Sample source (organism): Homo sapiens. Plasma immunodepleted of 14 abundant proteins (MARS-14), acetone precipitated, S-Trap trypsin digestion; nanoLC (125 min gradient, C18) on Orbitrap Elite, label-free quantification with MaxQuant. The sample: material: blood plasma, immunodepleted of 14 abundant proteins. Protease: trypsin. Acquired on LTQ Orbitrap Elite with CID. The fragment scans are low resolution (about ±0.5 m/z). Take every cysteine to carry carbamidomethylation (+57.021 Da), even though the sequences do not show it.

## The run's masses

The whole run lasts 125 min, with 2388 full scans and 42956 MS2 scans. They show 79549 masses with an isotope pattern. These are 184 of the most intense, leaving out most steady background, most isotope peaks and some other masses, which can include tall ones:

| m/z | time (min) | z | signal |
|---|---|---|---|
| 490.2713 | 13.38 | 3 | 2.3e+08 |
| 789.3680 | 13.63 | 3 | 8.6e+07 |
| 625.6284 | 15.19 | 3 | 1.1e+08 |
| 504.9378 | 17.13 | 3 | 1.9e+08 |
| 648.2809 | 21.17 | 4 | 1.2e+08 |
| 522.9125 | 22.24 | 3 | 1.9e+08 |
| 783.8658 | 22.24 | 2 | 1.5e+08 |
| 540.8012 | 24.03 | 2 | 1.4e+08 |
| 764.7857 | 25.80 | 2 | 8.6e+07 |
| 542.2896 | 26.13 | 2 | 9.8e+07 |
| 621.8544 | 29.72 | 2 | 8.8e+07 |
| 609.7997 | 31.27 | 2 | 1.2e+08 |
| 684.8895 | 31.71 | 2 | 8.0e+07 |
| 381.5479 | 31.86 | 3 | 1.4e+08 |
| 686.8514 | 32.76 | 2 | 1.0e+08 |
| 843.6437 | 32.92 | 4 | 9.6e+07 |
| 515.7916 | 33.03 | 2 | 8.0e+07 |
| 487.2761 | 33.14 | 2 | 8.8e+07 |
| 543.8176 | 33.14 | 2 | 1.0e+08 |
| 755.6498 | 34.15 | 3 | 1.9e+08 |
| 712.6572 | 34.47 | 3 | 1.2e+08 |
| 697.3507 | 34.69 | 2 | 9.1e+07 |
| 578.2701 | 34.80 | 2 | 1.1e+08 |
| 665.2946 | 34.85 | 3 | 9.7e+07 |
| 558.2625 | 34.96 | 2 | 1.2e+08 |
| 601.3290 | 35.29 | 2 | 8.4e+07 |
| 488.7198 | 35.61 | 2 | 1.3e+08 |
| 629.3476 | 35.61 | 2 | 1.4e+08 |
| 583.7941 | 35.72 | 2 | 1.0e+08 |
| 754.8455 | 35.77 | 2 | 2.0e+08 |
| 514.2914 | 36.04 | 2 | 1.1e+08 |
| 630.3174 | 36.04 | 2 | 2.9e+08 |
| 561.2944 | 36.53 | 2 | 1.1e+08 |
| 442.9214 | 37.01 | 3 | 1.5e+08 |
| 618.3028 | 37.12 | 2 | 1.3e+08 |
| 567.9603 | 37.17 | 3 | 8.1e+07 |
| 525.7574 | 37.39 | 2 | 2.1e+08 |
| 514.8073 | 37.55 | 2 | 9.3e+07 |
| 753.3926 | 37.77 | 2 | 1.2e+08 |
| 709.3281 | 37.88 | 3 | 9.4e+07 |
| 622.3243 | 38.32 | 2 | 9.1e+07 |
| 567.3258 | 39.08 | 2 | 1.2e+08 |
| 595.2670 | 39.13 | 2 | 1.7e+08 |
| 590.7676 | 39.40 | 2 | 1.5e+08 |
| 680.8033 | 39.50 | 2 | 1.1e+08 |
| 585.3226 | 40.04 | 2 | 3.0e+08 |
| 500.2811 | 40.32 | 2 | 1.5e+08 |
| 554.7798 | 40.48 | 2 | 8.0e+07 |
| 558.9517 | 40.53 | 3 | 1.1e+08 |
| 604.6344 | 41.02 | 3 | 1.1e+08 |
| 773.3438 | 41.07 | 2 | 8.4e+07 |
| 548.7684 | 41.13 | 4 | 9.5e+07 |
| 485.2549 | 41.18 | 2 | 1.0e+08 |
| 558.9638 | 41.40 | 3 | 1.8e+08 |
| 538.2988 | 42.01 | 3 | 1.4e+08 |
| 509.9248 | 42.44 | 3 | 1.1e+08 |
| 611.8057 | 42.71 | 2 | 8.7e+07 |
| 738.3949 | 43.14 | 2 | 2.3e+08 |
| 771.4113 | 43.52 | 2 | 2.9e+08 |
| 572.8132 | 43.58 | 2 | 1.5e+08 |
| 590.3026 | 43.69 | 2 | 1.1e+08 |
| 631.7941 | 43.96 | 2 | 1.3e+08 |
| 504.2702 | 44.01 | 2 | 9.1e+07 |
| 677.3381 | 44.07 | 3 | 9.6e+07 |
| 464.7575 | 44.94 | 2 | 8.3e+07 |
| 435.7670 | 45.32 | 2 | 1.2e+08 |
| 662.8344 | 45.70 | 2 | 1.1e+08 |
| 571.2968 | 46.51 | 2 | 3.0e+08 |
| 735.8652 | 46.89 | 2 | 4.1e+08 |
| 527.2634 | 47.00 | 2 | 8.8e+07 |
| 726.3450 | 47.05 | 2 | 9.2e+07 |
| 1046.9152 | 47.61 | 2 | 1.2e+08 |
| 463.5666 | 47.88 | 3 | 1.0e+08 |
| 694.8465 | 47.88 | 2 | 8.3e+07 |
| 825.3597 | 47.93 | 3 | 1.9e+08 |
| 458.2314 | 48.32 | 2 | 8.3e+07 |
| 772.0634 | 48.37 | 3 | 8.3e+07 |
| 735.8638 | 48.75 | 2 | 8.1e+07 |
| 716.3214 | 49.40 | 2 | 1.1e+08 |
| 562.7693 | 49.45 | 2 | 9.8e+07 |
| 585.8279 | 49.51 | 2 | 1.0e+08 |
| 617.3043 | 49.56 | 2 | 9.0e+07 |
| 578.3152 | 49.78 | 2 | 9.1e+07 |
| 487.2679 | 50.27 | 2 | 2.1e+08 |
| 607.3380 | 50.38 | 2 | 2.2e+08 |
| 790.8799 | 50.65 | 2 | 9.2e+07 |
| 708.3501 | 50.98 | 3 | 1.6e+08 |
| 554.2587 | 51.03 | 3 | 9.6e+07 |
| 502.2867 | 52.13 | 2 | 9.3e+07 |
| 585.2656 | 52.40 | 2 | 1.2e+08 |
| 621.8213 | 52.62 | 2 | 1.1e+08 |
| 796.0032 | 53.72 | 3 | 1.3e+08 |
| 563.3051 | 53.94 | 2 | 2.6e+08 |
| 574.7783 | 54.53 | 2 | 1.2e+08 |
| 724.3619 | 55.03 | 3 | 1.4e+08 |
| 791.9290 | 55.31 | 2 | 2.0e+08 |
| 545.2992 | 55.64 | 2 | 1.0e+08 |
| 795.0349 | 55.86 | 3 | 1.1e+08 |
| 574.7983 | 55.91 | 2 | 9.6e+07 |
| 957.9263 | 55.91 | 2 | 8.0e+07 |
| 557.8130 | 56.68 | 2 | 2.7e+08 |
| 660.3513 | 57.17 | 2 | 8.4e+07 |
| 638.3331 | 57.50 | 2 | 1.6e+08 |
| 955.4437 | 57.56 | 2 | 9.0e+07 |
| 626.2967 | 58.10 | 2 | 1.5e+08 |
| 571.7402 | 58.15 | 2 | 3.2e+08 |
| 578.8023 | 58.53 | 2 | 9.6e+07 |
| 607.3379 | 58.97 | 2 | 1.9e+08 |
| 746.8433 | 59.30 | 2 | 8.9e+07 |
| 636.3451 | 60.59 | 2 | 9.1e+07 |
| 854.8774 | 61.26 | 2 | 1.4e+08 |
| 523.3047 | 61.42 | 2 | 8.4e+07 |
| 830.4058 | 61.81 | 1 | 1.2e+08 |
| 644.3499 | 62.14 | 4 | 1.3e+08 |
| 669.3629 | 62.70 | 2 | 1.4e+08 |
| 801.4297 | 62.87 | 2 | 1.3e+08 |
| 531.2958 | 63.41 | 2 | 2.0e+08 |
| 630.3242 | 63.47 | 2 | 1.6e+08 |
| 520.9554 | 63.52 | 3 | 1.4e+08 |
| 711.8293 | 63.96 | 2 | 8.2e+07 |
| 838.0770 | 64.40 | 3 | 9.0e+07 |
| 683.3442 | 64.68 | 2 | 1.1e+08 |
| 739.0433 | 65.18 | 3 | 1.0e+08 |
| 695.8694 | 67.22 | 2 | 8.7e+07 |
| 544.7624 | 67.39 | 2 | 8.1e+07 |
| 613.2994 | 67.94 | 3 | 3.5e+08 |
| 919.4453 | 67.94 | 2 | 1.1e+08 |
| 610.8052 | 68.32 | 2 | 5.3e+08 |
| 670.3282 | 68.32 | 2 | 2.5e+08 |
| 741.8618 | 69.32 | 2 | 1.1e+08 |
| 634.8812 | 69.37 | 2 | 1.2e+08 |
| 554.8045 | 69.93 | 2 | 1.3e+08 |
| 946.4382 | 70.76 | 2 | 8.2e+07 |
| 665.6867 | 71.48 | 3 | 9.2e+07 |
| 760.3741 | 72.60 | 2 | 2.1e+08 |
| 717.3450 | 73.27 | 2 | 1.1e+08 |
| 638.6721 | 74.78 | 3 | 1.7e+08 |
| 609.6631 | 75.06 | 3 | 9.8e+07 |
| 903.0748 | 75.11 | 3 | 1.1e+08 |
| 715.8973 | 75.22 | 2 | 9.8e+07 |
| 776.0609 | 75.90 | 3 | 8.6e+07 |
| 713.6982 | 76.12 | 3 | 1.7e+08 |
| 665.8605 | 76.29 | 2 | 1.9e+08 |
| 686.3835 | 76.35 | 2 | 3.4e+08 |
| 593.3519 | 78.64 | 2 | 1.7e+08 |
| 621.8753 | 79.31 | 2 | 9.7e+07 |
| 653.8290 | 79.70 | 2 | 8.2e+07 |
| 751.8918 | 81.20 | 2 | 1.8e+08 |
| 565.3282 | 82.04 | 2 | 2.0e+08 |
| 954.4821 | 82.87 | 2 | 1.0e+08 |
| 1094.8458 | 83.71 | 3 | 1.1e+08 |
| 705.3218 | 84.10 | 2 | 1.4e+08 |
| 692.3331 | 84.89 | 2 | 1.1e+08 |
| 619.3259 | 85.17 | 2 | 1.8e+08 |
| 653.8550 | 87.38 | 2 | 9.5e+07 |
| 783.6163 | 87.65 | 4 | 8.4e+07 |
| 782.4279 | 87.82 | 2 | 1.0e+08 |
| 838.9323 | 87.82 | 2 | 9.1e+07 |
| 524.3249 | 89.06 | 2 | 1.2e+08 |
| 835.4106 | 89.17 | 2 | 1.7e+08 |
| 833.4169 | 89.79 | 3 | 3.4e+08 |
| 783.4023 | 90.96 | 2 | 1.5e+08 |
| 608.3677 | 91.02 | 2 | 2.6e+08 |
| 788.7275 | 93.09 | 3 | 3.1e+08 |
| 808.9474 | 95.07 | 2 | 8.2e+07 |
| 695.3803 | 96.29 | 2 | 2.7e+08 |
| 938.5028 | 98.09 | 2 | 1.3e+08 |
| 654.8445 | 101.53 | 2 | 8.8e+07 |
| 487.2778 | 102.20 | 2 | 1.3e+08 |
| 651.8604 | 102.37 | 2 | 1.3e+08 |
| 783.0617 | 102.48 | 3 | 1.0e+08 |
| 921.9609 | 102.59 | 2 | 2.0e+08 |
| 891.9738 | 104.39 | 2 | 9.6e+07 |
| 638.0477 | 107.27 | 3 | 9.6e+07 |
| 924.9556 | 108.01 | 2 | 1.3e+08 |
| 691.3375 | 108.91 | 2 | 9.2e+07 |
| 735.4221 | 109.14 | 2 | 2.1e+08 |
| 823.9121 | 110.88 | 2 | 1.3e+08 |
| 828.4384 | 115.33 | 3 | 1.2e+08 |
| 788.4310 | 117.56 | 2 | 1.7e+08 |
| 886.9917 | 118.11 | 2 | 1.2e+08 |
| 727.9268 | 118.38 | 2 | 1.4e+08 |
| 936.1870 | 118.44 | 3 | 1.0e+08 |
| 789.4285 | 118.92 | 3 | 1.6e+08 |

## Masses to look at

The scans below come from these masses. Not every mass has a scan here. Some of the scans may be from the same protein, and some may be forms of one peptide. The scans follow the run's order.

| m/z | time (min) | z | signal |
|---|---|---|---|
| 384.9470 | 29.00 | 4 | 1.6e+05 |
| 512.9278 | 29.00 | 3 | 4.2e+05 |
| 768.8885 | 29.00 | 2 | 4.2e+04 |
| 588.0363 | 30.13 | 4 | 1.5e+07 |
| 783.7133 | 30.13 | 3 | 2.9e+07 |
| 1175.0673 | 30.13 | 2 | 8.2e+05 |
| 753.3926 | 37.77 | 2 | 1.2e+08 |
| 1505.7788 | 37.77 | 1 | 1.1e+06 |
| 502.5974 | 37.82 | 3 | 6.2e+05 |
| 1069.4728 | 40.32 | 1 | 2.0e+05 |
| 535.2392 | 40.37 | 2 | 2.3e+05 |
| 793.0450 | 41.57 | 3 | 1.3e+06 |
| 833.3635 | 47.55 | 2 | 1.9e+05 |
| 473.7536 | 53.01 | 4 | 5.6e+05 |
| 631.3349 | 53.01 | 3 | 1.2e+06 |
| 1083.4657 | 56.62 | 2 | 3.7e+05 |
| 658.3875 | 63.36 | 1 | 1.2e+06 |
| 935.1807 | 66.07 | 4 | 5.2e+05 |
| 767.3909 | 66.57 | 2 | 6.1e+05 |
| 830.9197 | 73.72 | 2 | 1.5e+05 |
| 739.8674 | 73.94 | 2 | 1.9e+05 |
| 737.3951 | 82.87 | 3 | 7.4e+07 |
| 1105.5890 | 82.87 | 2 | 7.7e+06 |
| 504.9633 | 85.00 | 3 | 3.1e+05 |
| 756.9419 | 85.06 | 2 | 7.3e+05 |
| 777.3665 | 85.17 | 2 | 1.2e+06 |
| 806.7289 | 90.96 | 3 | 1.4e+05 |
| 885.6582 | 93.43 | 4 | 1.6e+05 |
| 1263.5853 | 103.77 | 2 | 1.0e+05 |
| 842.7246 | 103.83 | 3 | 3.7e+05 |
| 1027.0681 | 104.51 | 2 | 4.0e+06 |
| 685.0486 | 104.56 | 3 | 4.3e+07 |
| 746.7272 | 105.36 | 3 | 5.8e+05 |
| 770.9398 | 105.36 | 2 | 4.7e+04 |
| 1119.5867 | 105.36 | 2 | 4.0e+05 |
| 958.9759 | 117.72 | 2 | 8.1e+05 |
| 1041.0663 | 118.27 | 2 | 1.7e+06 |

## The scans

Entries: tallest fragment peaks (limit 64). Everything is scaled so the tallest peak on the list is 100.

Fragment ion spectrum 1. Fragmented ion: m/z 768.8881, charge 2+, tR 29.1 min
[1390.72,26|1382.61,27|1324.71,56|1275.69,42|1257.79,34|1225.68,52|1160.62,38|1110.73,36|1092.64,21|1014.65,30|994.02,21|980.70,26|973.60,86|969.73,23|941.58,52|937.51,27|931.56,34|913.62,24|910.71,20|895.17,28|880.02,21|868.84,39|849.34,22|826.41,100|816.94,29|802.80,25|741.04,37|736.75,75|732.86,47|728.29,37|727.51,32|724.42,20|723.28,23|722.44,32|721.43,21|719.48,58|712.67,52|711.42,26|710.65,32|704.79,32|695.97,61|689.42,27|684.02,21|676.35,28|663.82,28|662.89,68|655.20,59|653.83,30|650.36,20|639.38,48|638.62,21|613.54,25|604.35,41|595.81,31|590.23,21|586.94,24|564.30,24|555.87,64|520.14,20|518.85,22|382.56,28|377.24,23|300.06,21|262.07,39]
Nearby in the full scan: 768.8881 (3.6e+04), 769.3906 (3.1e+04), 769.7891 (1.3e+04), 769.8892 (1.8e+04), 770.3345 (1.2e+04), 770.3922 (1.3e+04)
Fragment assignments: y3+ (377.24), y9++ (555.87), b5+ (564.30), y10++ (613.54), b11++ (638.62), y11++ (662.89), b12++ (695.97), y12++ (719.48), y7+ (826.41), b8-H2O+ (913.62), b8+ (931.56), y8+ (973.60), b9-H2O+ (1014.65), y9-H2O+ (1092.64), y9+ (1110.73), b10+ (1160.62), y10+ (1225.68), b11+ (1275.69), y11+ (1324.71), b12+ (1390.72)
Sequence: VLVDHFGYTKDDK
Estimated confidence: high, 99%
Not ruled out: nothing close

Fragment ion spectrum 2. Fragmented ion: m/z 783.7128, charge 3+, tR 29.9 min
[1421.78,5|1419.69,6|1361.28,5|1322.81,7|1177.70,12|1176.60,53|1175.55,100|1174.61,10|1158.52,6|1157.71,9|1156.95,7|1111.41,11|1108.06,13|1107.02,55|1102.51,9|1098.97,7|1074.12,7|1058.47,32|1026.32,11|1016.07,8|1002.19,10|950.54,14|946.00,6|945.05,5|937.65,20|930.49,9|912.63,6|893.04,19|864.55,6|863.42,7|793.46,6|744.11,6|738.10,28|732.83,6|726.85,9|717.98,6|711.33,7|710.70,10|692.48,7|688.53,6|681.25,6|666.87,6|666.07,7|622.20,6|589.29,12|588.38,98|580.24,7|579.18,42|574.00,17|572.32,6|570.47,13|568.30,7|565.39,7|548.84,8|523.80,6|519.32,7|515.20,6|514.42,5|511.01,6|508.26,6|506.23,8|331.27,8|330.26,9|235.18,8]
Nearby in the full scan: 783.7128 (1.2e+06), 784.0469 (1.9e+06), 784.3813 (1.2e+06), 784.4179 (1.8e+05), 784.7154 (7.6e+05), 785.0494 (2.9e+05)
Fragment assignments: b2+ (235.18), b3-H2O+ (330.26), b9++ (514.42), y11++ (588.38), b6+ (688.53), y13++ (710.70), y20+++ (738.10), b13++ (744.11), b14++ (793.46), y8+ (863.42), b8+ (930.49), y17++ (937.65), b17++ (945.05), y9+ (950.54), b18-H2O++ (1016.07), y19++ (1058.47), b20++ (1102.51), y20++ (1107.02), b10+ (1174.61), y11+ (1175.55), y11+ isotope (1176.60), y12+ (1322.81), y13+ (1419.69)
Sequence: HPLKPDNQPFPQSVSESCPGK
Estimated confidence: high, 99%
Not ruled out: nothing close

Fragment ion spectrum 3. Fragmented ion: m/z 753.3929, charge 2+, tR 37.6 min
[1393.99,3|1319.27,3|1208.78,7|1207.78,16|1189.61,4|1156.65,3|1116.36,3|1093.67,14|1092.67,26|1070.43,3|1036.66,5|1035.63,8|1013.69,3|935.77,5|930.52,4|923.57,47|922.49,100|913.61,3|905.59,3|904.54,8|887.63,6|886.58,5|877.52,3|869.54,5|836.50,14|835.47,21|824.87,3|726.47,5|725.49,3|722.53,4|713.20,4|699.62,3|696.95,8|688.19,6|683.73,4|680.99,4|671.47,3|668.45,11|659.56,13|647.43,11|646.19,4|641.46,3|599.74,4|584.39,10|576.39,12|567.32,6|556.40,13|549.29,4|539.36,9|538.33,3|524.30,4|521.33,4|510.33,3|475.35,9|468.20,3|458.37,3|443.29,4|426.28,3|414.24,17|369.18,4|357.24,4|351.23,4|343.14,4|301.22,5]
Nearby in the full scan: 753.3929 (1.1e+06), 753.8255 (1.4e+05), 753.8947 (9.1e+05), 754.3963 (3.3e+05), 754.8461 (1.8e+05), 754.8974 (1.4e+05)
Fragment assignments: y3-NH3+ (357.24), b4+ (414.24), a5+ (443.29), y4-NH3+ (458.37), y4+ (475.35), a6+ (556.40), b6-NH3+ (567.32), y5+ (576.39), b6+ (584.39), y6+ (647.43), y13-H2O++ (659.56), y13++ (668.45), b7+ (671.47), y14++ (696.95), y8+ (835.47), y8+ isotope (836.50), y9-H2O+ (904.54), y9+ (922.49), y9+ isotope (923.57), b10+ (930.52), b11-H2O+ (1013.69), y10+ (1035.63), y10+ isotope (1036.66), y11+ (1092.67), y11+ isotope (1093.67), y12-H2O+ (1189.61), y12+ (1207.78), y12+ isotope (1208.78)
Sequence: IGQDGISTSATTNLK
Estimated confidence: high, 99%
Not ruled out: nothing close

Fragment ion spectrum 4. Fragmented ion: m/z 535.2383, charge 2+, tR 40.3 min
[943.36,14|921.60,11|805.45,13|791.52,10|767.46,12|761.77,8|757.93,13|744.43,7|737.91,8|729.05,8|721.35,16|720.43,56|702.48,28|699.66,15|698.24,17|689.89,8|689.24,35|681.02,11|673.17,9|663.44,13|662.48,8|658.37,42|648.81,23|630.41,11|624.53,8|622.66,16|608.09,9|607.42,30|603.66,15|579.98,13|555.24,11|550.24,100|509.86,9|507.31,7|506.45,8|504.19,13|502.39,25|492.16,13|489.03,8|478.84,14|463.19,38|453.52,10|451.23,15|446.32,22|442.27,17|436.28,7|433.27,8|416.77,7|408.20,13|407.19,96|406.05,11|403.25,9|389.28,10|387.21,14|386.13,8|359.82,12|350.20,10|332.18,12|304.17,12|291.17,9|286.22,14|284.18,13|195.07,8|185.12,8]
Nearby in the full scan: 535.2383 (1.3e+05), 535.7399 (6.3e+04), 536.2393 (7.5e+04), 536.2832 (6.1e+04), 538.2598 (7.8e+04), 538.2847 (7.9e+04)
Fragment assignments: y2-NH3+ (286.22), b3-H2O+ (332.18), b3+ (350.20), b4+ (407.19), b4+ isotope (408.20), y7++ (442.27), y3+ (463.19), y4+ (550.24), b6+ (607.42), y5+ (663.44), y6+ (720.43), y6+ isotope (721.35), b7+ (767.46)
Sequence: [Formyl]-GTYGLSCQR
Estimated confidence: fairly high, 85%
Not ruled out: nothing close

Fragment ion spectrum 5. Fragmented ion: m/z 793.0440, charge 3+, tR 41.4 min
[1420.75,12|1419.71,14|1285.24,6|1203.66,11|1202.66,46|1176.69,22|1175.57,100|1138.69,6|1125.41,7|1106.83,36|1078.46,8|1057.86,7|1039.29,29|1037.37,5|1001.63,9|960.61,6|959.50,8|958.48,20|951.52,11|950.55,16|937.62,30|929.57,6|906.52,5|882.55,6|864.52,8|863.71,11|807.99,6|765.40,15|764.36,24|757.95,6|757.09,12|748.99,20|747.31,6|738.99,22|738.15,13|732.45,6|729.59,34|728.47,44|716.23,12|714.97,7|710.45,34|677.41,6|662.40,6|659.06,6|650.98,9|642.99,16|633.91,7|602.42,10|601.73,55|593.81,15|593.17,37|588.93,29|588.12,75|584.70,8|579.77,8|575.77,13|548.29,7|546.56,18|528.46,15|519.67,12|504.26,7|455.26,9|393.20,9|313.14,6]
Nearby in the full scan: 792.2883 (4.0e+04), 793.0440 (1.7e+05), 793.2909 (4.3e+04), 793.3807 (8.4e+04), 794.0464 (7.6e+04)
Relative to scan 2, this peptide measures about 27.99 Da heavier. Recurring here: that scan's y9+, y11+, y11++, y13+, y13++, y17++, y20++ and y20+++. Moved by the same mass, divided by the ion's charge: scan 2's b8+ to 958.48, b9++ to 528.46, b10+ to 1202.66.
Fragment assignments: b4+ (504.26), b9++ (528.46), y5+ (548.29), y11++ (588.12), b10++ (601.73), y6+ (677.41), y13++ (710.45), y20+++ (738.15), y7-NH3+ (747.31), b13-H2O++ (748.99), y7+ (764.36), y7+ isotope (765.40), b16-H2O++ (906.52), y17++ (937.62), y9+ (950.55), y9+ isotope (951.52), b8+ (958.48), b8+ isotope (959.50), y18++ (1001.63), b18++ (1039.29), y20++ (1106.83), y11+ (1175.57), y11+ isotope (1176.69), b10+ (1202.66), b10+ isotope (1203.66), y13+ (1419.71), y13+ isotope (1420.75)
Sequence: [Formyl]-HPLKPDNQPFPQSVSESCPGK
Estimated confidence: fairly high, 85%
Not ruled out: nothing close

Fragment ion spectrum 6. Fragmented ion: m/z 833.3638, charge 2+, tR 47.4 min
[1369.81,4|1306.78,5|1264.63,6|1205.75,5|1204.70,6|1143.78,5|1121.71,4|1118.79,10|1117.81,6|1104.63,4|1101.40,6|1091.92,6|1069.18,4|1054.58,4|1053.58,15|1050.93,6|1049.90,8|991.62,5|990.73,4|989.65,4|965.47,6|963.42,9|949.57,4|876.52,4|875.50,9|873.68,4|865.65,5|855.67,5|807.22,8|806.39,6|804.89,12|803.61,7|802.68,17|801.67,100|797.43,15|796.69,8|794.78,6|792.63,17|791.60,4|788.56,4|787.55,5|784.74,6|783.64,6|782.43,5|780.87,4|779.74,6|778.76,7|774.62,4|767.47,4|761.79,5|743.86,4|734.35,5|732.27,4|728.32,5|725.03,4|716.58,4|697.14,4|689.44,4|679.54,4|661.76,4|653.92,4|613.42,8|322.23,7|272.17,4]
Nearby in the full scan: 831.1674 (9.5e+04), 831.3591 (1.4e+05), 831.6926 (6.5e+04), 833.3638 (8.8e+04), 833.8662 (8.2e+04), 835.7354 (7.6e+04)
Fragment assignments: b2-H2O+ (272.17), y5+ (613.42), y6+ (728.32), b7+ (791.60), y7+ (875.50), y7+ isotope (876.52), b9+ (1053.58), b9+ isotope (1054.58), y10+ (1204.70), y10+ isotope (1205.75)
Sequence: [Formyl]-NFATSNKM[Oxidation]DMTFSK
Estimated confidence: very low, 35%
Not ruled out: nothing close

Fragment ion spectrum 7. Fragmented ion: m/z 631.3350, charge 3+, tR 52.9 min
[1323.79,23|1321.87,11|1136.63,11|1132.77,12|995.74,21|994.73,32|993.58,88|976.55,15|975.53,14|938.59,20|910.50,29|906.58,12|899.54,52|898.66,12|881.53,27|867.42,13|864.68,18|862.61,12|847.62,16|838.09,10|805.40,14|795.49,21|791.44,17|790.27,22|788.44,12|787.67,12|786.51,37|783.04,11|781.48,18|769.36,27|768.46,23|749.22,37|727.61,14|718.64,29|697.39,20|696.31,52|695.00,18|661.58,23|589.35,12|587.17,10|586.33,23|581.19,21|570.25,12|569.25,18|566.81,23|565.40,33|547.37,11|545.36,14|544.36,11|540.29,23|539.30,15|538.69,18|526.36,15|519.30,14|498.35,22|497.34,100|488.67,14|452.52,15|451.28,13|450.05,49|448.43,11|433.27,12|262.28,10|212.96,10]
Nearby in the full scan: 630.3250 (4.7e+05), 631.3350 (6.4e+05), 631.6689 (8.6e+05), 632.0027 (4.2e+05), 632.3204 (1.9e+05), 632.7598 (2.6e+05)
Fragment assignments: y3-NH3+ (433.27), b8++ (450.05), y8++ (497.34), y4-H2O+ (547.37), y4+ (565.40), y11++ (661.58), y5+ (696.31), y5+ isotope (697.39), b7-H2O+ (768.46), b7+ (786.51), b7+ isotope (787.67), y13++ (790.27), y6+ (795.49), b15-H2O++ (864.68), b8-H2O+ (881.53), b8+ (899.54), y8-H2O+ (975.53), y8-NH3+ (976.55), y8+ (993.58), y8+ isotope (994.73), y11+ (1321.87)
Sequence: EALKESQLPTVMDFRK
Estimated confidence: high, 99%
Not ruled out: nothing close

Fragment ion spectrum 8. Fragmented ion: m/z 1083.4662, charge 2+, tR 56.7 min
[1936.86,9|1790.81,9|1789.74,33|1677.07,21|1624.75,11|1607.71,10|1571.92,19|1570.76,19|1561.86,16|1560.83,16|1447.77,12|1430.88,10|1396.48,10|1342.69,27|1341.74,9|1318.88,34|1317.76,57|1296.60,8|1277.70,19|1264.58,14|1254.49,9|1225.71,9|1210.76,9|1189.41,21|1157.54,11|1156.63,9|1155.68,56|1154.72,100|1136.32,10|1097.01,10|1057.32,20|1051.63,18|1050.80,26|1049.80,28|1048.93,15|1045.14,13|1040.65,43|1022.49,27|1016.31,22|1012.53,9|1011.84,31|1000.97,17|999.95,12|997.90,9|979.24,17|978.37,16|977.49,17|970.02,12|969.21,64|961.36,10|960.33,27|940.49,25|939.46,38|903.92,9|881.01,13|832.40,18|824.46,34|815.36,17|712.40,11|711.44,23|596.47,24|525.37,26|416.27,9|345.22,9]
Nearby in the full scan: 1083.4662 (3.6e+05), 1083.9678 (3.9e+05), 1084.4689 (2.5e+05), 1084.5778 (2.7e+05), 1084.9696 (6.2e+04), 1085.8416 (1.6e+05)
Fragment assignments: y3-NH3+ (345.22), y4+ (525.37), y5+ (596.47), y6+ (711.44), y6+ isotope (712.40), y7+ (824.46), b7-NH3+ (832.40), y8+ (939.46), y8+ isotope (940.49), y16++ (969.21), b8+ (1012.53), y10+ (1154.72), y10+ isotope (1155.68), y11+ (1317.76), y11+ isotope (1318.88), b11+ (1342.69), y13+ (1560.83), y13+ isotope (1561.86), b13+ (1570.76), b13+ isotope (1571.92), b14-NH3+ (1624.75), y15+ (1789.74), y15+ isotope (1790.81), y16+ (1936.86)
Sequence: TQFNN[Deamidated]NEYSQDLDAYNTK
Estimated confidence: low, 40%
Not ruled out: TQFN[Deamidated]NNEYSQDLDAYNTK, very low, 30%; TQFNNN[Deamidated]EYSQDLDAYNTK, very low, 20%

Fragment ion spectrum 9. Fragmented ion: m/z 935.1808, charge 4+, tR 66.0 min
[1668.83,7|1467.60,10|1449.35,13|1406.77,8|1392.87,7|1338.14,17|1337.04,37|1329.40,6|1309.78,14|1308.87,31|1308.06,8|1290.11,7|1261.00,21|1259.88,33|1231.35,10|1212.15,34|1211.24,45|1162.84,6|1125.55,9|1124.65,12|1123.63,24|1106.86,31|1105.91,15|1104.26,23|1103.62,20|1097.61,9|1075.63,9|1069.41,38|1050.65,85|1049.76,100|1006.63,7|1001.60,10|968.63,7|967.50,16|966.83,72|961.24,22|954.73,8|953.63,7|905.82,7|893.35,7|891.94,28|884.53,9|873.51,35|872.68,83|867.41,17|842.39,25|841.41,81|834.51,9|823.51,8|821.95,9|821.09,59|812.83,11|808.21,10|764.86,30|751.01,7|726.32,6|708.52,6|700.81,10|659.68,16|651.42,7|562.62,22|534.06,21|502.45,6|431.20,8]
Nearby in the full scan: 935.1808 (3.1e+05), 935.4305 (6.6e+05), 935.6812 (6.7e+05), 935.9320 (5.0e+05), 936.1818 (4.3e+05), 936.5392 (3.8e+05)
Fragment assignments: y4+ (431.20), b10++ or b5+ (534.06), b11++ (562.62), b13++ (659.68), b15++ (764.86), b16++ (821.09), b8-H2O+ (823.51), b8+ (841.41), b8+ isotope (842.39), y24+++ (872.68), b25+++ (905.82), y27+++ (966.83), y19++ or b20-H2O++ (1049.76), y20++ (1105.91), b11+ (1123.63), b11+ isotope (1124.65), y22++ (1211.24), y23++ (1259.88), y24++ (1308.06), y25++ (1337.04), y27++ (1449.35)
Sequence: DHSHGPPLPQGPPPLLPMSCSSCQHATFGTN[Deamidated]GAQR
Estimated confidence: medium, 80%
Not ruled out: DHSHGPPLPQGPPPLLPMSCSSCQ[Deamidated]HATFGTNGAQR, very low, 5%

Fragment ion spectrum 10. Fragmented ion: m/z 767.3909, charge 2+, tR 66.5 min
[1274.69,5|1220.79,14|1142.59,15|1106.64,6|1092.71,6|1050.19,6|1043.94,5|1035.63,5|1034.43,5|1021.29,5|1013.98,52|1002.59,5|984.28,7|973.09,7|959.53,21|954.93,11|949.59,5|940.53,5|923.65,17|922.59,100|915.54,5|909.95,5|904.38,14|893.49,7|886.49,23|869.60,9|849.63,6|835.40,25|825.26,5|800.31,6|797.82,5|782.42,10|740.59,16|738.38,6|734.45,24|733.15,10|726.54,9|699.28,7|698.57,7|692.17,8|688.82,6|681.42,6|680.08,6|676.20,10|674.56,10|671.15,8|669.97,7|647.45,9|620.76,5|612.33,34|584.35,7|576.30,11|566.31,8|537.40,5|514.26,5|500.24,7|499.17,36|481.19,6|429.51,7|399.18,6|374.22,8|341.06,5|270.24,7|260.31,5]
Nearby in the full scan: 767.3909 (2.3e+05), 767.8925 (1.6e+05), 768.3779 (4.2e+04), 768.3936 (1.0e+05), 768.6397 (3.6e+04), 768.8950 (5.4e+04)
Relative to scan 3, this peptide measures about 28.00 Da heavier. Recurring here: that scan's y5+, y6+, y8+, y9+, y10+ and y11+. Moved by the same mass: scan 3's b6+ to 612.33, b7+ to 699.28.
Fragment assignments: y2+ (260.31), y3+ (374.22), b5-H2O+ (481.19), b5+ (499.17), b5+ isotope (500.24), y5+ (576.30), a6+ (584.35), b6+ (612.33), y6+ (647.45), b7-H2O+ (681.42), b7+ (699.28), y7+ (734.45), b8-H2O+ (782.42), b8+ (800.31), y8+ (835.40), y9-H2O+ (904.38), y9+ (922.59), y9+ isotope (923.65), b10-H2O+ (940.53), y10+ (1035.63), y11+ (1092.71), b12-H2O+ (1142.59), b13+ (1274.69)
Sequence: [Formyl]-IGQDGISTSATTNLK
Estimated confidence: fairly high, 85%
Not ruled out: nothing close

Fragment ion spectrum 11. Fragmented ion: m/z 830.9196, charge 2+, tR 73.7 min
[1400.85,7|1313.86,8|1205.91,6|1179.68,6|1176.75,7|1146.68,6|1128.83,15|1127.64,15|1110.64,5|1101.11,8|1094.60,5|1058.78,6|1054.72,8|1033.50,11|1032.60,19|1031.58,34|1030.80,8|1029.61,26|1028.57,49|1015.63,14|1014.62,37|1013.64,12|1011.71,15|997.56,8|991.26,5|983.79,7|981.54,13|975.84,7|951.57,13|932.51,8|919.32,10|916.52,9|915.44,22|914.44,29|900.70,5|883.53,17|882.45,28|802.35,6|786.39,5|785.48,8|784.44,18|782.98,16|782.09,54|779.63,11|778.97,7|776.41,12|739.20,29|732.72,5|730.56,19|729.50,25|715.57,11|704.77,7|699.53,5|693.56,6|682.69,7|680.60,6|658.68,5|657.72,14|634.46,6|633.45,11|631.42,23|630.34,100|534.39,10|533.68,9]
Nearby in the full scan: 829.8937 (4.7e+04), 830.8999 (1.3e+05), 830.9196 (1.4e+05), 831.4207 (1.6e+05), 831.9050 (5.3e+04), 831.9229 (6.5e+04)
Fragment assignments: b4+ (534.39), y6+ (630.34), y6+ isotope (631.42), b5+ (633.45), y7+ or b6-H2O+ (729.50), y13++ (739.20), y9+ (914.44), b8+ (932.51), b9-H2O+ (1013.64), b9-NH3+ (1014.62), b9-NH3+ isotope (1015.63), y10+ (1028.57), y10+ isotope (1029.61), b9+ (1031.58), b9+ isotope (1032.60), y11+ (1127.64)
Sequence: ALYWVNGQVPDGVS[Formyl]K
Estimated confidence: medium, 80%
Not ruled out: nothing close

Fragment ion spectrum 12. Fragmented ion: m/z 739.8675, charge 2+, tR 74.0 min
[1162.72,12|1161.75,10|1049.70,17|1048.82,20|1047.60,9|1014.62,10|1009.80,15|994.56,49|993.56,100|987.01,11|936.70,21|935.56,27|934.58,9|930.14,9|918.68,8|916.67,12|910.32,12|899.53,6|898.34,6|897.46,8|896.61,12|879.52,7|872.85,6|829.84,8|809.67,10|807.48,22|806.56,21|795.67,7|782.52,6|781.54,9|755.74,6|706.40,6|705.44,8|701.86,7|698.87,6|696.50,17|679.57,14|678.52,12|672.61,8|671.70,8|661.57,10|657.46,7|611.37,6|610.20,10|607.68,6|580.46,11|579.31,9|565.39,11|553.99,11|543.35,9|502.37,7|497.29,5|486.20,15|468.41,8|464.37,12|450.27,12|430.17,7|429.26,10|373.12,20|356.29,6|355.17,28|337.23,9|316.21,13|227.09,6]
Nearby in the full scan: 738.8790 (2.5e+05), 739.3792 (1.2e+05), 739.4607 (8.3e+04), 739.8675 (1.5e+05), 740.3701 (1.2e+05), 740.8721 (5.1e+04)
Relative to scan 7, this peptide measures about 413.26 Da lighter. Recurring here: scan 7's y4+, y5+, y8+, y8++ and y11++. Moved by the same mass: scan 7's b7+ to 373.12 (b3+ here), b8+ to 486.20 (b4+ here).
Fragment assignments: b2-H2O+ (227.09), b3-H2O+ (355.17), b3+ (373.12), y3+ (450.27), b4-H2O+ (468.41), b4+ (486.20), y8++ (497.29), y9++ (553.99), y4+ (565.39), y11++ (661.57), y5+ (696.50), y7-NH3+ (879.52), y7+ (896.61), y8+ (993.56), y8+ isotope (994.56)
Sequence: [Formyl]-ESQLPTVMDFRK
Estimated confidence: fairly high, 85%
Not ruled out: nothing close

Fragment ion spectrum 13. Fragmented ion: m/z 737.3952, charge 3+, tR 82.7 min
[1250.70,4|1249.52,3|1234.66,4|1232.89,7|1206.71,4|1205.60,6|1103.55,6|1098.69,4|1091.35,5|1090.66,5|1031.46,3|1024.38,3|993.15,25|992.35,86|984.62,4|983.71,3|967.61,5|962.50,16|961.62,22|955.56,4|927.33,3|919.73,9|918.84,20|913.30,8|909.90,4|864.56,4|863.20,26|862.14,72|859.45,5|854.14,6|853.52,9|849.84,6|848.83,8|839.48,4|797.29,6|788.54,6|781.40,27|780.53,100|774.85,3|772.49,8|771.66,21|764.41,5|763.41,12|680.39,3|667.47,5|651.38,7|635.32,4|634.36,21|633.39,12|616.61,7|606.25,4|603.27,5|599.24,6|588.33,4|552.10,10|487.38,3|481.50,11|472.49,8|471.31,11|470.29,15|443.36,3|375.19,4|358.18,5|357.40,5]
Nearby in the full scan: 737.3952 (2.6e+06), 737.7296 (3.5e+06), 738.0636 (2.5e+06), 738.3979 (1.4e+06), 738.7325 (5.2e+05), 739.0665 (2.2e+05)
Fragment assignments: b3-NH3+ (358.18), b3+ (375.19), b4-H2O+ or y4-NH3+ (470.29), y8++ (481.50), y4+ (487.38), b9-H2O++ (552.10), b5-H2O+ (633.39), b5-NH3+ (634.36), b5-NH3+ isotope (635.32), b5+ (651.38), y11++ (667.47), y6+ (763.41), y6+ isotope (764.41), y13-H2O++ (771.66), y13++ (780.53), b7-H2O+ (859.45), y14++ (862.14), y7+ (864.56), y15++ or b15++ (918.84), y8+ (961.62), y8+ isotope (962.50), y16++ (992.35), y9+ (1090.66), y10+ (1205.60), y10+ isotope (1206.71), b10+ (1249.52)
Sequence: QVFLYPEKDEPTYILNIK
Estimated confidence: high, 99%
Not ruled out: nothing close

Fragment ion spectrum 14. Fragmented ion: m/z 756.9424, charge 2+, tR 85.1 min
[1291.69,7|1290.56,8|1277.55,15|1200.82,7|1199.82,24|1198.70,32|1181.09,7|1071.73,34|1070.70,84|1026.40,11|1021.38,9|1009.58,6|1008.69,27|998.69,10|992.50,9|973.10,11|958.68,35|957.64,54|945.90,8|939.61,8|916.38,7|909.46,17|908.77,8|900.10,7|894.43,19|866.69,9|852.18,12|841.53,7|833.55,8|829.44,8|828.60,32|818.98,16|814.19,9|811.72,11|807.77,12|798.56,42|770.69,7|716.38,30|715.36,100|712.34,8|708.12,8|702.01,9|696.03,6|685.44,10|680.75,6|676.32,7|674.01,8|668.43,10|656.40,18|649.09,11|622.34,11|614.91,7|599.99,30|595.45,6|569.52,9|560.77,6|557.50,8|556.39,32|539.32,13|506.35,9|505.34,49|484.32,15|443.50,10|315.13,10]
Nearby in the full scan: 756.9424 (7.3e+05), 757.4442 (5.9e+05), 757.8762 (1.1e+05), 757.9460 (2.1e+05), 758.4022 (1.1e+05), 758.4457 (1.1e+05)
Fragment assignments: b3+ (315.13), y5+ (505.34), y5+ isotope (506.35), b5-NH3+ (539.32), b5+ (556.39), b5+ isotope (557.50), y11++ (599.99), y12++ (656.40), b6-NH3+ (668.43), b6+ (685.44), y7+ (715.36), y7+ isotope (716.38), b7+ (798.56), y8+ (828.60), y8+ isotope (829.44), y9-H2O+ (939.61), y9+ (957.64), y9+ isotope (958.68), b9+ (1008.69), b9+ isotope (1009.58), y10+ (1070.70), y10+ isotope (1071.73), y11+ (1198.70), y11+ isotope (1199.82)
Sequence: NSLKIEIPLPFGGK
Estimated confidence: high, 99%
Not ruled out: nothing close

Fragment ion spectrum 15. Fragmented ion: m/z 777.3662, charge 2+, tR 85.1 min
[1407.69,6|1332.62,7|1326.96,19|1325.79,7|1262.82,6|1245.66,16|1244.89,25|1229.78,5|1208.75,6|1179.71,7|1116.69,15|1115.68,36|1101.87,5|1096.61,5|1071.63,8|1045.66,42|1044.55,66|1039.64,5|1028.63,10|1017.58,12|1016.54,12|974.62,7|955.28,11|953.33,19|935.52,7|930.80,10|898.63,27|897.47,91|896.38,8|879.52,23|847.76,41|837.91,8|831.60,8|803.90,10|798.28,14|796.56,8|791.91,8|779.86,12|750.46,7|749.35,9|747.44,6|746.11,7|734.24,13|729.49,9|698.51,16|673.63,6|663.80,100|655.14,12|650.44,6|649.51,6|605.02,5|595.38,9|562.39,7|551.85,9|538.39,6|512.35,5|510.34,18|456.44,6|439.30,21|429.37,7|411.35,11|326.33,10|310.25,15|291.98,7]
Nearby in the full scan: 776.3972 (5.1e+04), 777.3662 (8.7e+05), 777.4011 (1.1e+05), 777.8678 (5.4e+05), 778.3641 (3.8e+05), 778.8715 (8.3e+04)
Fragment assignments: y2+ (310.25), b3+ (326.33), a4+ (411.35), b4+ (439.30), b5+ (510.34), y4+ (562.39), y5+ (649.51), y11++ (663.80), y6+ (796.56), y7-H2O+ (879.52), y7+ (897.47), y7+ isotope (898.63), b9-H2O+ (974.62), y8+ (1044.55), y8+ isotope (1045.66), y9+ (1115.68), y9+ isotope (1116.69), y11+ (1325.79), b12+ (1407.69)
Sequence: [Formyl]-AEPLAFTFSHDYK
Estimated confidence: fairly high, 85%
Not ruled out: nothing close

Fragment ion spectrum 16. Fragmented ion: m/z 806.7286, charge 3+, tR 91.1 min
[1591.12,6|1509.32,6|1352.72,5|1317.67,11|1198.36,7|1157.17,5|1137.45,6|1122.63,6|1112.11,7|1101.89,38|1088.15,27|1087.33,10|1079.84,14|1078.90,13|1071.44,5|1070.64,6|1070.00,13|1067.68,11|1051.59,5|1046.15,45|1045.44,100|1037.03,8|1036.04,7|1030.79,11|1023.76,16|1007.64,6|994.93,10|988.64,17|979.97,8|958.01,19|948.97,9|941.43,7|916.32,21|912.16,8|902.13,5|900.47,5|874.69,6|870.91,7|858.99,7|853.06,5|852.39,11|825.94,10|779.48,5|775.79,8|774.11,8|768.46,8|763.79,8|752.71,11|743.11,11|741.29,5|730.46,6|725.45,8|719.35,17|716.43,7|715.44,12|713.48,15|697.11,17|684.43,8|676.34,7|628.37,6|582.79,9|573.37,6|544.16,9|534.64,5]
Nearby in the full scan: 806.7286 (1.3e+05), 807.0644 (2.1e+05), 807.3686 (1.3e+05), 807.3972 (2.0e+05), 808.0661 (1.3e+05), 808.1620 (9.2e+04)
Fragment assignments: b6+ (715.44), b6+ isotope (716.43), y15++ (852.39), y16++ (902.13), y9+ (988.64), y18++ (1030.79), y19++ (1088.15), y10+ (1101.89), b20++ (1122.63), b11+ (1317.67), y14+ (1591.12)
Sequence: DKDQEVLLQTFLDDAS[Formyl]PGDKR
Estimated confidence: low, 55%
Not ruled out: DKDQEVLLQT[Formyl]FLDDASPGDKR, very low, 10%

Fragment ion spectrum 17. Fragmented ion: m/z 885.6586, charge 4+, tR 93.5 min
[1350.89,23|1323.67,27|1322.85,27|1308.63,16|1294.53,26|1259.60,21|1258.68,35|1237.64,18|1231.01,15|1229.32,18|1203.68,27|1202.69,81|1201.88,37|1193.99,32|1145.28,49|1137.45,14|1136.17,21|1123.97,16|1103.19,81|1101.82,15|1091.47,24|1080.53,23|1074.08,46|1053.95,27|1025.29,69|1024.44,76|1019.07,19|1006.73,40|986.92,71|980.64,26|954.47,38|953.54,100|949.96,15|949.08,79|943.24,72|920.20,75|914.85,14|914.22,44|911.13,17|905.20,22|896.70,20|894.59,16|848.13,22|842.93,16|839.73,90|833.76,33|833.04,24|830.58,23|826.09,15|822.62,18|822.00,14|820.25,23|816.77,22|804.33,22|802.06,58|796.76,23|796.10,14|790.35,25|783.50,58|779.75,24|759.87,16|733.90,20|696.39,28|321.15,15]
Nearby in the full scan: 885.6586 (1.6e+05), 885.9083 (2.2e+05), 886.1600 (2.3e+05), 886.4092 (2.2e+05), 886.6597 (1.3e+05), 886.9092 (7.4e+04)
Fragment assignments: y3+ (321.15), y6+ (696.39), y7+ (783.50), b21+++ (802.06), b22+++ (839.73), y23+++ (848.13), y8+ (896.70), b25+++ (920.20), b26+++ (949.08), y9+ (953.54), y9+ isotope (954.47), b27+++ (986.92), y10+ (1024.44), b29+++ (1074.08), b30+++ (1103.19), b20-H2O++ (1136.17), b20++ (1145.28), b21++ (1201.88), b22++ (1258.68), b23++ (1294.53), b24++ (1322.85)
Sequence: LSNDMMGSYAEM[Oxidation]KFDHTNSLNIAGLSLDFSSK
Estimated confidence: low, 40%
Not ruled out: LSNDMM[Oxidation]GSYAEMKFDHTNSLNIAGLSLDFSSK, very low, 25%; LSNDM[Oxidation]MGSYAEMKFDHTNSLNIAGLSLDFSSK, very low, 25%

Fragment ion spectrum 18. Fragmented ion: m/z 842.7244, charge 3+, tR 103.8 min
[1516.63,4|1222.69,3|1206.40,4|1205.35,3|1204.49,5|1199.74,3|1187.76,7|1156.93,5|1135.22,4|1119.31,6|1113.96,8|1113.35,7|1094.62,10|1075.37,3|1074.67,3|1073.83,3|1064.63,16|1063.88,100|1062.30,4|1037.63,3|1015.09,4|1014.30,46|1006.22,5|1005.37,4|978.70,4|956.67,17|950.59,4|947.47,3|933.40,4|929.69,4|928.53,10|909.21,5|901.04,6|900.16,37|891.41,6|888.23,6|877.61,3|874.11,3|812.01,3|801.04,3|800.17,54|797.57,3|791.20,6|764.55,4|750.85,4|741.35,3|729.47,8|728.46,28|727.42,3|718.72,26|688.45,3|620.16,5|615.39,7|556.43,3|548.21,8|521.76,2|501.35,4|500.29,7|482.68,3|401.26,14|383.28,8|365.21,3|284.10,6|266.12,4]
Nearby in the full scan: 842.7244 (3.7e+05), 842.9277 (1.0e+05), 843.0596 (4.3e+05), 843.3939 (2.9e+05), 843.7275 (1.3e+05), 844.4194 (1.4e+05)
Fragment assignments: b4-H2O+ (383.28), b4+ (401.26), b5+ (500.29), y10++ (548.21), b6+ (615.39), y13++ (718.72), b7+ (728.46), b7+ isotope (729.47), y6+ (764.55), y14++ (800.17), y16++ (900.16), b9+ (928.53), b9+ isotope (929.69), y8+ (950.59), y17++ (956.67), y18++ (1014.30), y9+ (1037.63), y19++ (1063.88), b20++ (1064.63), y10+ (1094.62), y11+ (1222.69)
Sequence: [Formyl]-ADSVVDLLSYNVQGSGETTYDHK
Estimated confidence: fairly high, 85%
Not ruled out: nothing close

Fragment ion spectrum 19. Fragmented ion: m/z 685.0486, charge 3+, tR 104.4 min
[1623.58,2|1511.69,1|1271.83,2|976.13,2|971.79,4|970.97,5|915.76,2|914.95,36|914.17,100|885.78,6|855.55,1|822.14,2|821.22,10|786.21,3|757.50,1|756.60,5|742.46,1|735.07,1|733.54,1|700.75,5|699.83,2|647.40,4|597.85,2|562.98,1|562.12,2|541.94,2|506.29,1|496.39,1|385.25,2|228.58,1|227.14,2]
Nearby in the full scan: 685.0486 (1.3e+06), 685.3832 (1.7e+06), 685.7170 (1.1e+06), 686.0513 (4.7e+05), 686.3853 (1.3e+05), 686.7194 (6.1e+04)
Fragment assignments: b2+ (227.14), b5+ (541.94), y11++ (597.85), y18+++ (647.40), y13++ (699.83), y14++ (756.60), y7+ (786.21), y15++ (821.22), y16++ (885.78), y17++ (914.17), y18++ (970.97), y14+ (1511.69), b15+ (1623.58)
Sequence: ILGEELGFASLHDLQLLGK
Estimated confidence: high, 99%
Not ruled out: nothing close

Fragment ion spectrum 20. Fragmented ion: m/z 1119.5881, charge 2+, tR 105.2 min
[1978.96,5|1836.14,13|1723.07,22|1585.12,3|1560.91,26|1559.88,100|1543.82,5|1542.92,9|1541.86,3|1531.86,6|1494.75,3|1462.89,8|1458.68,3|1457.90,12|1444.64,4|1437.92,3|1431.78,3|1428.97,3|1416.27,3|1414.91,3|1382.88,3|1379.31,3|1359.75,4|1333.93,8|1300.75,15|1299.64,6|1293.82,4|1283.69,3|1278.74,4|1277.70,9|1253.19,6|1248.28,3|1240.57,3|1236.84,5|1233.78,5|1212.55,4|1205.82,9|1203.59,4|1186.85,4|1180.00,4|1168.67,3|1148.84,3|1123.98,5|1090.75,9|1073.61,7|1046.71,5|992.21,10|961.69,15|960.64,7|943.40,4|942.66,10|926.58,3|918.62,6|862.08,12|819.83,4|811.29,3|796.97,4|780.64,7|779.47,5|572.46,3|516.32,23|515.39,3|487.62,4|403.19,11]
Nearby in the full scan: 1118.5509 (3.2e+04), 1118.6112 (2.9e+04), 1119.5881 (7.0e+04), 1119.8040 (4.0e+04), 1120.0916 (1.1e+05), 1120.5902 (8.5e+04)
Compared with scan 13, the neutral mass is about 28.00 Da heavier. Recurring here: scan 13's y4+, y8+, y9+, y10+, y13++, y14++ and y16++. Shifted by that mass: that scan's b3+ to 403.19, b10+ to 1277.70.
Fragment assignments: b3+ (403.19), y4+ (487.62), b4+ (516.32), y13++ (780.64), y14++ (862.08), y15++ (918.62), y8+ (961.69), y16++ (992.21), y9-NH3+ (1073.61), y9+ (1090.75), b9+ (1148.84), y10+ (1205.82), b10+ (1277.70), b10+ isotope (1278.74), y11+ (1333.93), b12-H2O+ (1457.90), y12+ (1462.89), y13-H2O+ (1541.86), y13-NH3+ (1542.92), y13-NH3+ isotope (1543.82), y13+ (1559.88), y13+ isotope (1560.91), y14+ (1723.07), y15+ (1836.14), b16+ (1978.96)
Sequence: [Formyl]-QVFLYPEKDEPTYILNIK
Estimated confidence: fairly high, 90%
Not ruled out: nothing close

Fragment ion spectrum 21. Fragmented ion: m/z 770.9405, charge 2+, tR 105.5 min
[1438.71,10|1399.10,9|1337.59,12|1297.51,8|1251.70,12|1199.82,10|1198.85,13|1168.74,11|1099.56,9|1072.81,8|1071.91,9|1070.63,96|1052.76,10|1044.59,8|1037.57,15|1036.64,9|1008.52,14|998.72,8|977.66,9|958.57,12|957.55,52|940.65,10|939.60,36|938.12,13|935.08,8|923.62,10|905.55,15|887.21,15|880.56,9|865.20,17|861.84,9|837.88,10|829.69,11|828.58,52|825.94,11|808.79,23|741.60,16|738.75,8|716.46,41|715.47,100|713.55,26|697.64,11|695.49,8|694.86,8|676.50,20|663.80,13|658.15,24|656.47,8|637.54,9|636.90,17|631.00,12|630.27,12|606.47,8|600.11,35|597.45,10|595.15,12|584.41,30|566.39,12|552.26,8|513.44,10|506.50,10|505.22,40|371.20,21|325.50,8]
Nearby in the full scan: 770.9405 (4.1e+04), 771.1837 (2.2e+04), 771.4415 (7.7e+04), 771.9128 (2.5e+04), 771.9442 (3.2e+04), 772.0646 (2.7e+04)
Compared with scan 14, the neutral mass is about 28.00 Da heavier. Recurring here: that scan's y5+, y7+, y8+, y9+, y10+, y11+, y11++ and y12++. Shifted by that mass: that scan's b5+ to 584.41, b6+ to 713.55, b9+ to 1036.64.
Fragment assignments: b3-H2O+ (325.50), y5+ (505.22), b5-H2O+ (566.39), b5+ (584.41), y11++ (600.11), y12++ (656.47), b6-H2O+ (695.49), b6+ (713.55), y7+ (715.47), y7+ isotope (716.46), y8+ (828.58), y8+ isotope (829.69), b8-H2O+ (905.55), b8+ (923.62), y9+ (957.55), y9+ isotope (958.57), b9+ (1036.64), y10-H2O+ (1052.76), y10+ (1070.63), y11+ (1198.85), y11+ isotope (1199.82), y13+ (1399.10)
Sequence: [Formyl]-NSLKIEIPLPFGGK
Estimated confidence: medium, 80%
Not ruled out: NS[Formyl]LKIEIPLPFGGK, very low, 10%

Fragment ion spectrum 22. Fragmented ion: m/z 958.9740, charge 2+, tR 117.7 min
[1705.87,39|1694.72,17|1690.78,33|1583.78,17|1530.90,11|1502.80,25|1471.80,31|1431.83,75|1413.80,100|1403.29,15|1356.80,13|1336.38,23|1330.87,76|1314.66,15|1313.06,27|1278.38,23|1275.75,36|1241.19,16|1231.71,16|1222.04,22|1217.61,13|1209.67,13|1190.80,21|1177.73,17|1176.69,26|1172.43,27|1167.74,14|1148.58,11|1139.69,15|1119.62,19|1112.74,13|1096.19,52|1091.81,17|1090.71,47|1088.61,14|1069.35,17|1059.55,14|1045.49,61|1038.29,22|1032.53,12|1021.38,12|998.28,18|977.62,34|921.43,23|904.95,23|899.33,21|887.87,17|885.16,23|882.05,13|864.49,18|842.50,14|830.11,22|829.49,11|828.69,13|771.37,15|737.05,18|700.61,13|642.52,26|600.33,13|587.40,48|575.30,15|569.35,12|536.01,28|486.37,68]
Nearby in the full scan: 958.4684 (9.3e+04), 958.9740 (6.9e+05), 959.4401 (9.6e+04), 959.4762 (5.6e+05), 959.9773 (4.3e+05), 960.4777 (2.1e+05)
Fragment assignments: y4+ (486.37), y5-H2O+ (569.35), y5+ (587.40), b6+ (600.33), y6+ (700.61), y7+ (828.69), y9+ (1088.61), b11+ (1217.61), b12+ (1330.87), y12-H2O+ (1356.80), b13-H2O+ (1413.80), b13+ (1431.83)
Sequence: [Formyl]-VIGNMGQTMEQLTPELK
Estimated confidence: low, 40%
Not ruled out: nothing close

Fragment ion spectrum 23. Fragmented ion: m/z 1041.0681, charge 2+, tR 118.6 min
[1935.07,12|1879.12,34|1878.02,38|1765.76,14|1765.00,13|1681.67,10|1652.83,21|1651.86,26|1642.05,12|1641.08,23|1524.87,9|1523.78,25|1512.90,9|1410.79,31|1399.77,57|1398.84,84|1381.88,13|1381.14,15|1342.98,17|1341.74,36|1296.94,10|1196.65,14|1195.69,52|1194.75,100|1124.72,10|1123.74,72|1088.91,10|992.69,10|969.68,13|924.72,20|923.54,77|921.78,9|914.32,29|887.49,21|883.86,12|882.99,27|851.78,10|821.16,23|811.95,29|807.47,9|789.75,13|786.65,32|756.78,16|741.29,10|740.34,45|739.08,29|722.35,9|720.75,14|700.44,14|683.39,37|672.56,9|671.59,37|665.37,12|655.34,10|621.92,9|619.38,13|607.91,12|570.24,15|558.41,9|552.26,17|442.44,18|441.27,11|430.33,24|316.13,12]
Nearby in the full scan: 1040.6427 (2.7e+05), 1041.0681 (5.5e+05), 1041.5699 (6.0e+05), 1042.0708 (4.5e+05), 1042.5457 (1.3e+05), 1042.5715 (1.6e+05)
Relative to scan 19, this peptide measures about 28.00 Da heavier. Recurring here: that scan's y7+, y14++, y15++ and y17++. Shifted by that mass: scan 19's b5+ to 570.24, b15+ to 1651.86.
Fragment assignments: y4+ (430.33), b4+ (441.27), b5-H2O+ (552.26), y5+ (558.41), b5+ (570.24), a6+ (655.34), b6-H2O+ (665.37), y6+ or y12++ (671.59), b6+ (683.39), b7-H2O+ (722.35), b7+ (740.34), b7+ isotope (741.29), y14++ (756.78), y7+ (786.65), y15-H2O++ (811.95), y15++ (821.16), b16++ (882.99), b8+ (887.49), y17++ (914.32), y8+ (923.54), y8+ isotope (924.72), y10+ (1123.74), y10+ isotope (1124.72), y11+ (1194.75), y11+ isotope (1195.69), y12+ (1341.74), y13+ (1398.84), y13+ isotope (1399.77), b13+ (1410.79), b14+ (1523.78), b14+ isotope (1524.87), b15+ (1651.86), b15+ isotope (1652.83), b16+ (1765.00), b17+ (1878.02), b17+ isotope (1879.12), b18+ (1935.07)
Sequence: [Formyl]-ILGEELGFASLHDLQLLGK
Estimated confidence: fairly high, 85%
Not ruled out: nothing close

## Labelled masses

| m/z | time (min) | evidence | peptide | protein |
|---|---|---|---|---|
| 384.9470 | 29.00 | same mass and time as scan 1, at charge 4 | VLVDHFGYTKDDK | APOB |
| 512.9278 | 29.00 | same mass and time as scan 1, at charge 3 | VLVDHFGYTKDDK | APOB |
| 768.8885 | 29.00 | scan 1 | VLVDHFGYTKDDK | APOB |
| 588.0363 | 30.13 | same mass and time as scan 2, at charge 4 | HPLKPDNQPFPQSVSESCPGK | HRG |
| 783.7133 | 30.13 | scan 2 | HPLKPDNQPFPQSVSESCPGK | HRG |
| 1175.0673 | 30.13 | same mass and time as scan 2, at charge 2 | HPLKPDNQPFPQSVSESCPGK | HRG |
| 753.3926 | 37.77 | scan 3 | IGQDGISTSATTNLK | APOB |
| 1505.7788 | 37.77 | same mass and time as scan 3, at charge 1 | IGQDGISTSATTNLK | APOB |
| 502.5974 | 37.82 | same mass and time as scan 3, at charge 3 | IGQDGISTSATTNLK | APOB |
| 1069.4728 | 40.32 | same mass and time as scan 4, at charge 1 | [Formyl]-GTYGLSCQR | APOB |
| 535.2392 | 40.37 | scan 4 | [Formyl]-GTYGLSCQR | APOB |
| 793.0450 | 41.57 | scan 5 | [Formyl]-HPLKPDNQPFPQSVSESCPGK | HRG |
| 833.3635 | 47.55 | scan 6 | [Formyl]-NFATSNKM[Oxidation]DMTFSK (only a guess) | APOB, if the peptide is right |
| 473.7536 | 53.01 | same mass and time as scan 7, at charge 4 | EALKESQLPTVMDFRK | APOB |
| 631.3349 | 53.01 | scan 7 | EALKESQLPTVMDFRK | APOB |
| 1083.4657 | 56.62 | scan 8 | TQFNN[Deamidated]NEYSQDLDAYNTK (site uncertain) | APOB |
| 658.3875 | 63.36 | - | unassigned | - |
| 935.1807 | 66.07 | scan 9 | DHSHGPPLPQGPPPLLPMSCSSCQHATFGTN[Deamidated]GAQR (site uncertain) | HRG |
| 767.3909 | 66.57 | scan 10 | [Formyl]-IGQDGISTSATTNLK | APOB |
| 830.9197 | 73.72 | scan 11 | ALYWVNGQVPDGVS[Formyl]K (uncertain) | APOB, if the peptide is right |
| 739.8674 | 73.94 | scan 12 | [Formyl]-ESQLPTVMDFRK | APOB |
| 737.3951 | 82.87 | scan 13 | QVFLYPEKDEPTYILNIK | APOB |
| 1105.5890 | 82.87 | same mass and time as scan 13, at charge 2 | QVFLYPEKDEPTYILNIK | APOB |
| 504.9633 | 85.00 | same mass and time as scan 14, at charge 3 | NSLKIEIPLPFGGK | APOB |
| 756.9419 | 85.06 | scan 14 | NSLKIEIPLPFGGK | APOB |
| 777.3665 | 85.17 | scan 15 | [Formyl]-AEPLAFTFSHDYK | APOB |
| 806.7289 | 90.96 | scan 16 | DKDQEVLLQTFLDDAS[Formyl]PGDKR (uncertain) | APOB, if the peptide is right |
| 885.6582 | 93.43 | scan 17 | LSNDMMGSYAEM[Oxidation]KFDHTNSLNIAGLSLDFSSK (site uncertain) | APOB |
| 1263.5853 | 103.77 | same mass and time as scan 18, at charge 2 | [Formyl]-ADSVVDLLSYNVQGSGETTYDHK | APOB |
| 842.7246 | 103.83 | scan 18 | [Formyl]-ADSVVDLLSYNVQGSGETTYDHK | APOB |
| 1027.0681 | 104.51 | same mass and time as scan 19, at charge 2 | ILGEELGFASLHDLQLLGK | APOB |
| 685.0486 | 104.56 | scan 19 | ILGEELGFASLHDLQLLGK | APOB |
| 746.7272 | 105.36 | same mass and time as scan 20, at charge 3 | [Formyl]-QVFLYPEKDEPTYILNIK | APOB |
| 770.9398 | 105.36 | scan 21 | [Formyl]-NSLKIEIPLPFGGK (site uncertain) | APOB |
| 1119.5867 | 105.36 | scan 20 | [Formyl]-QVFLYPEKDEPTYILNIK | APOB |
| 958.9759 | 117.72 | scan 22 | [Formyl]-VIGNMGQTMEQLTPELK (only a guess) | APOB, if the peptide is right |
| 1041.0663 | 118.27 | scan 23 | [Formyl]-ILGEELGFASLHDLQLLGK | APOB |

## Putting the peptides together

- Scans 1, 3, 4, 7, 8, 10, 12, 13, 14, 15, 17, 18, 19, 20, 21 and 23: 12 peptides of Apolipoprotein B-100 (APOB, P04114). These scans cover residues 140-157, 617-632, 733-745, 779-797, 1292-1305, 1393-1415, 1499-1507, 1647-1661, 1738-1769, 1935-1947 and 1985-2002 of its 4563 residues. Scans 6, 11, 16 and 22 may belong here too.
- Scans 2, 5 and 9: 2 peptides of Histidine-rich glycoprotein (HRG, P04196). These scans cover residues 305-339 and 487-507 of its 525 residues.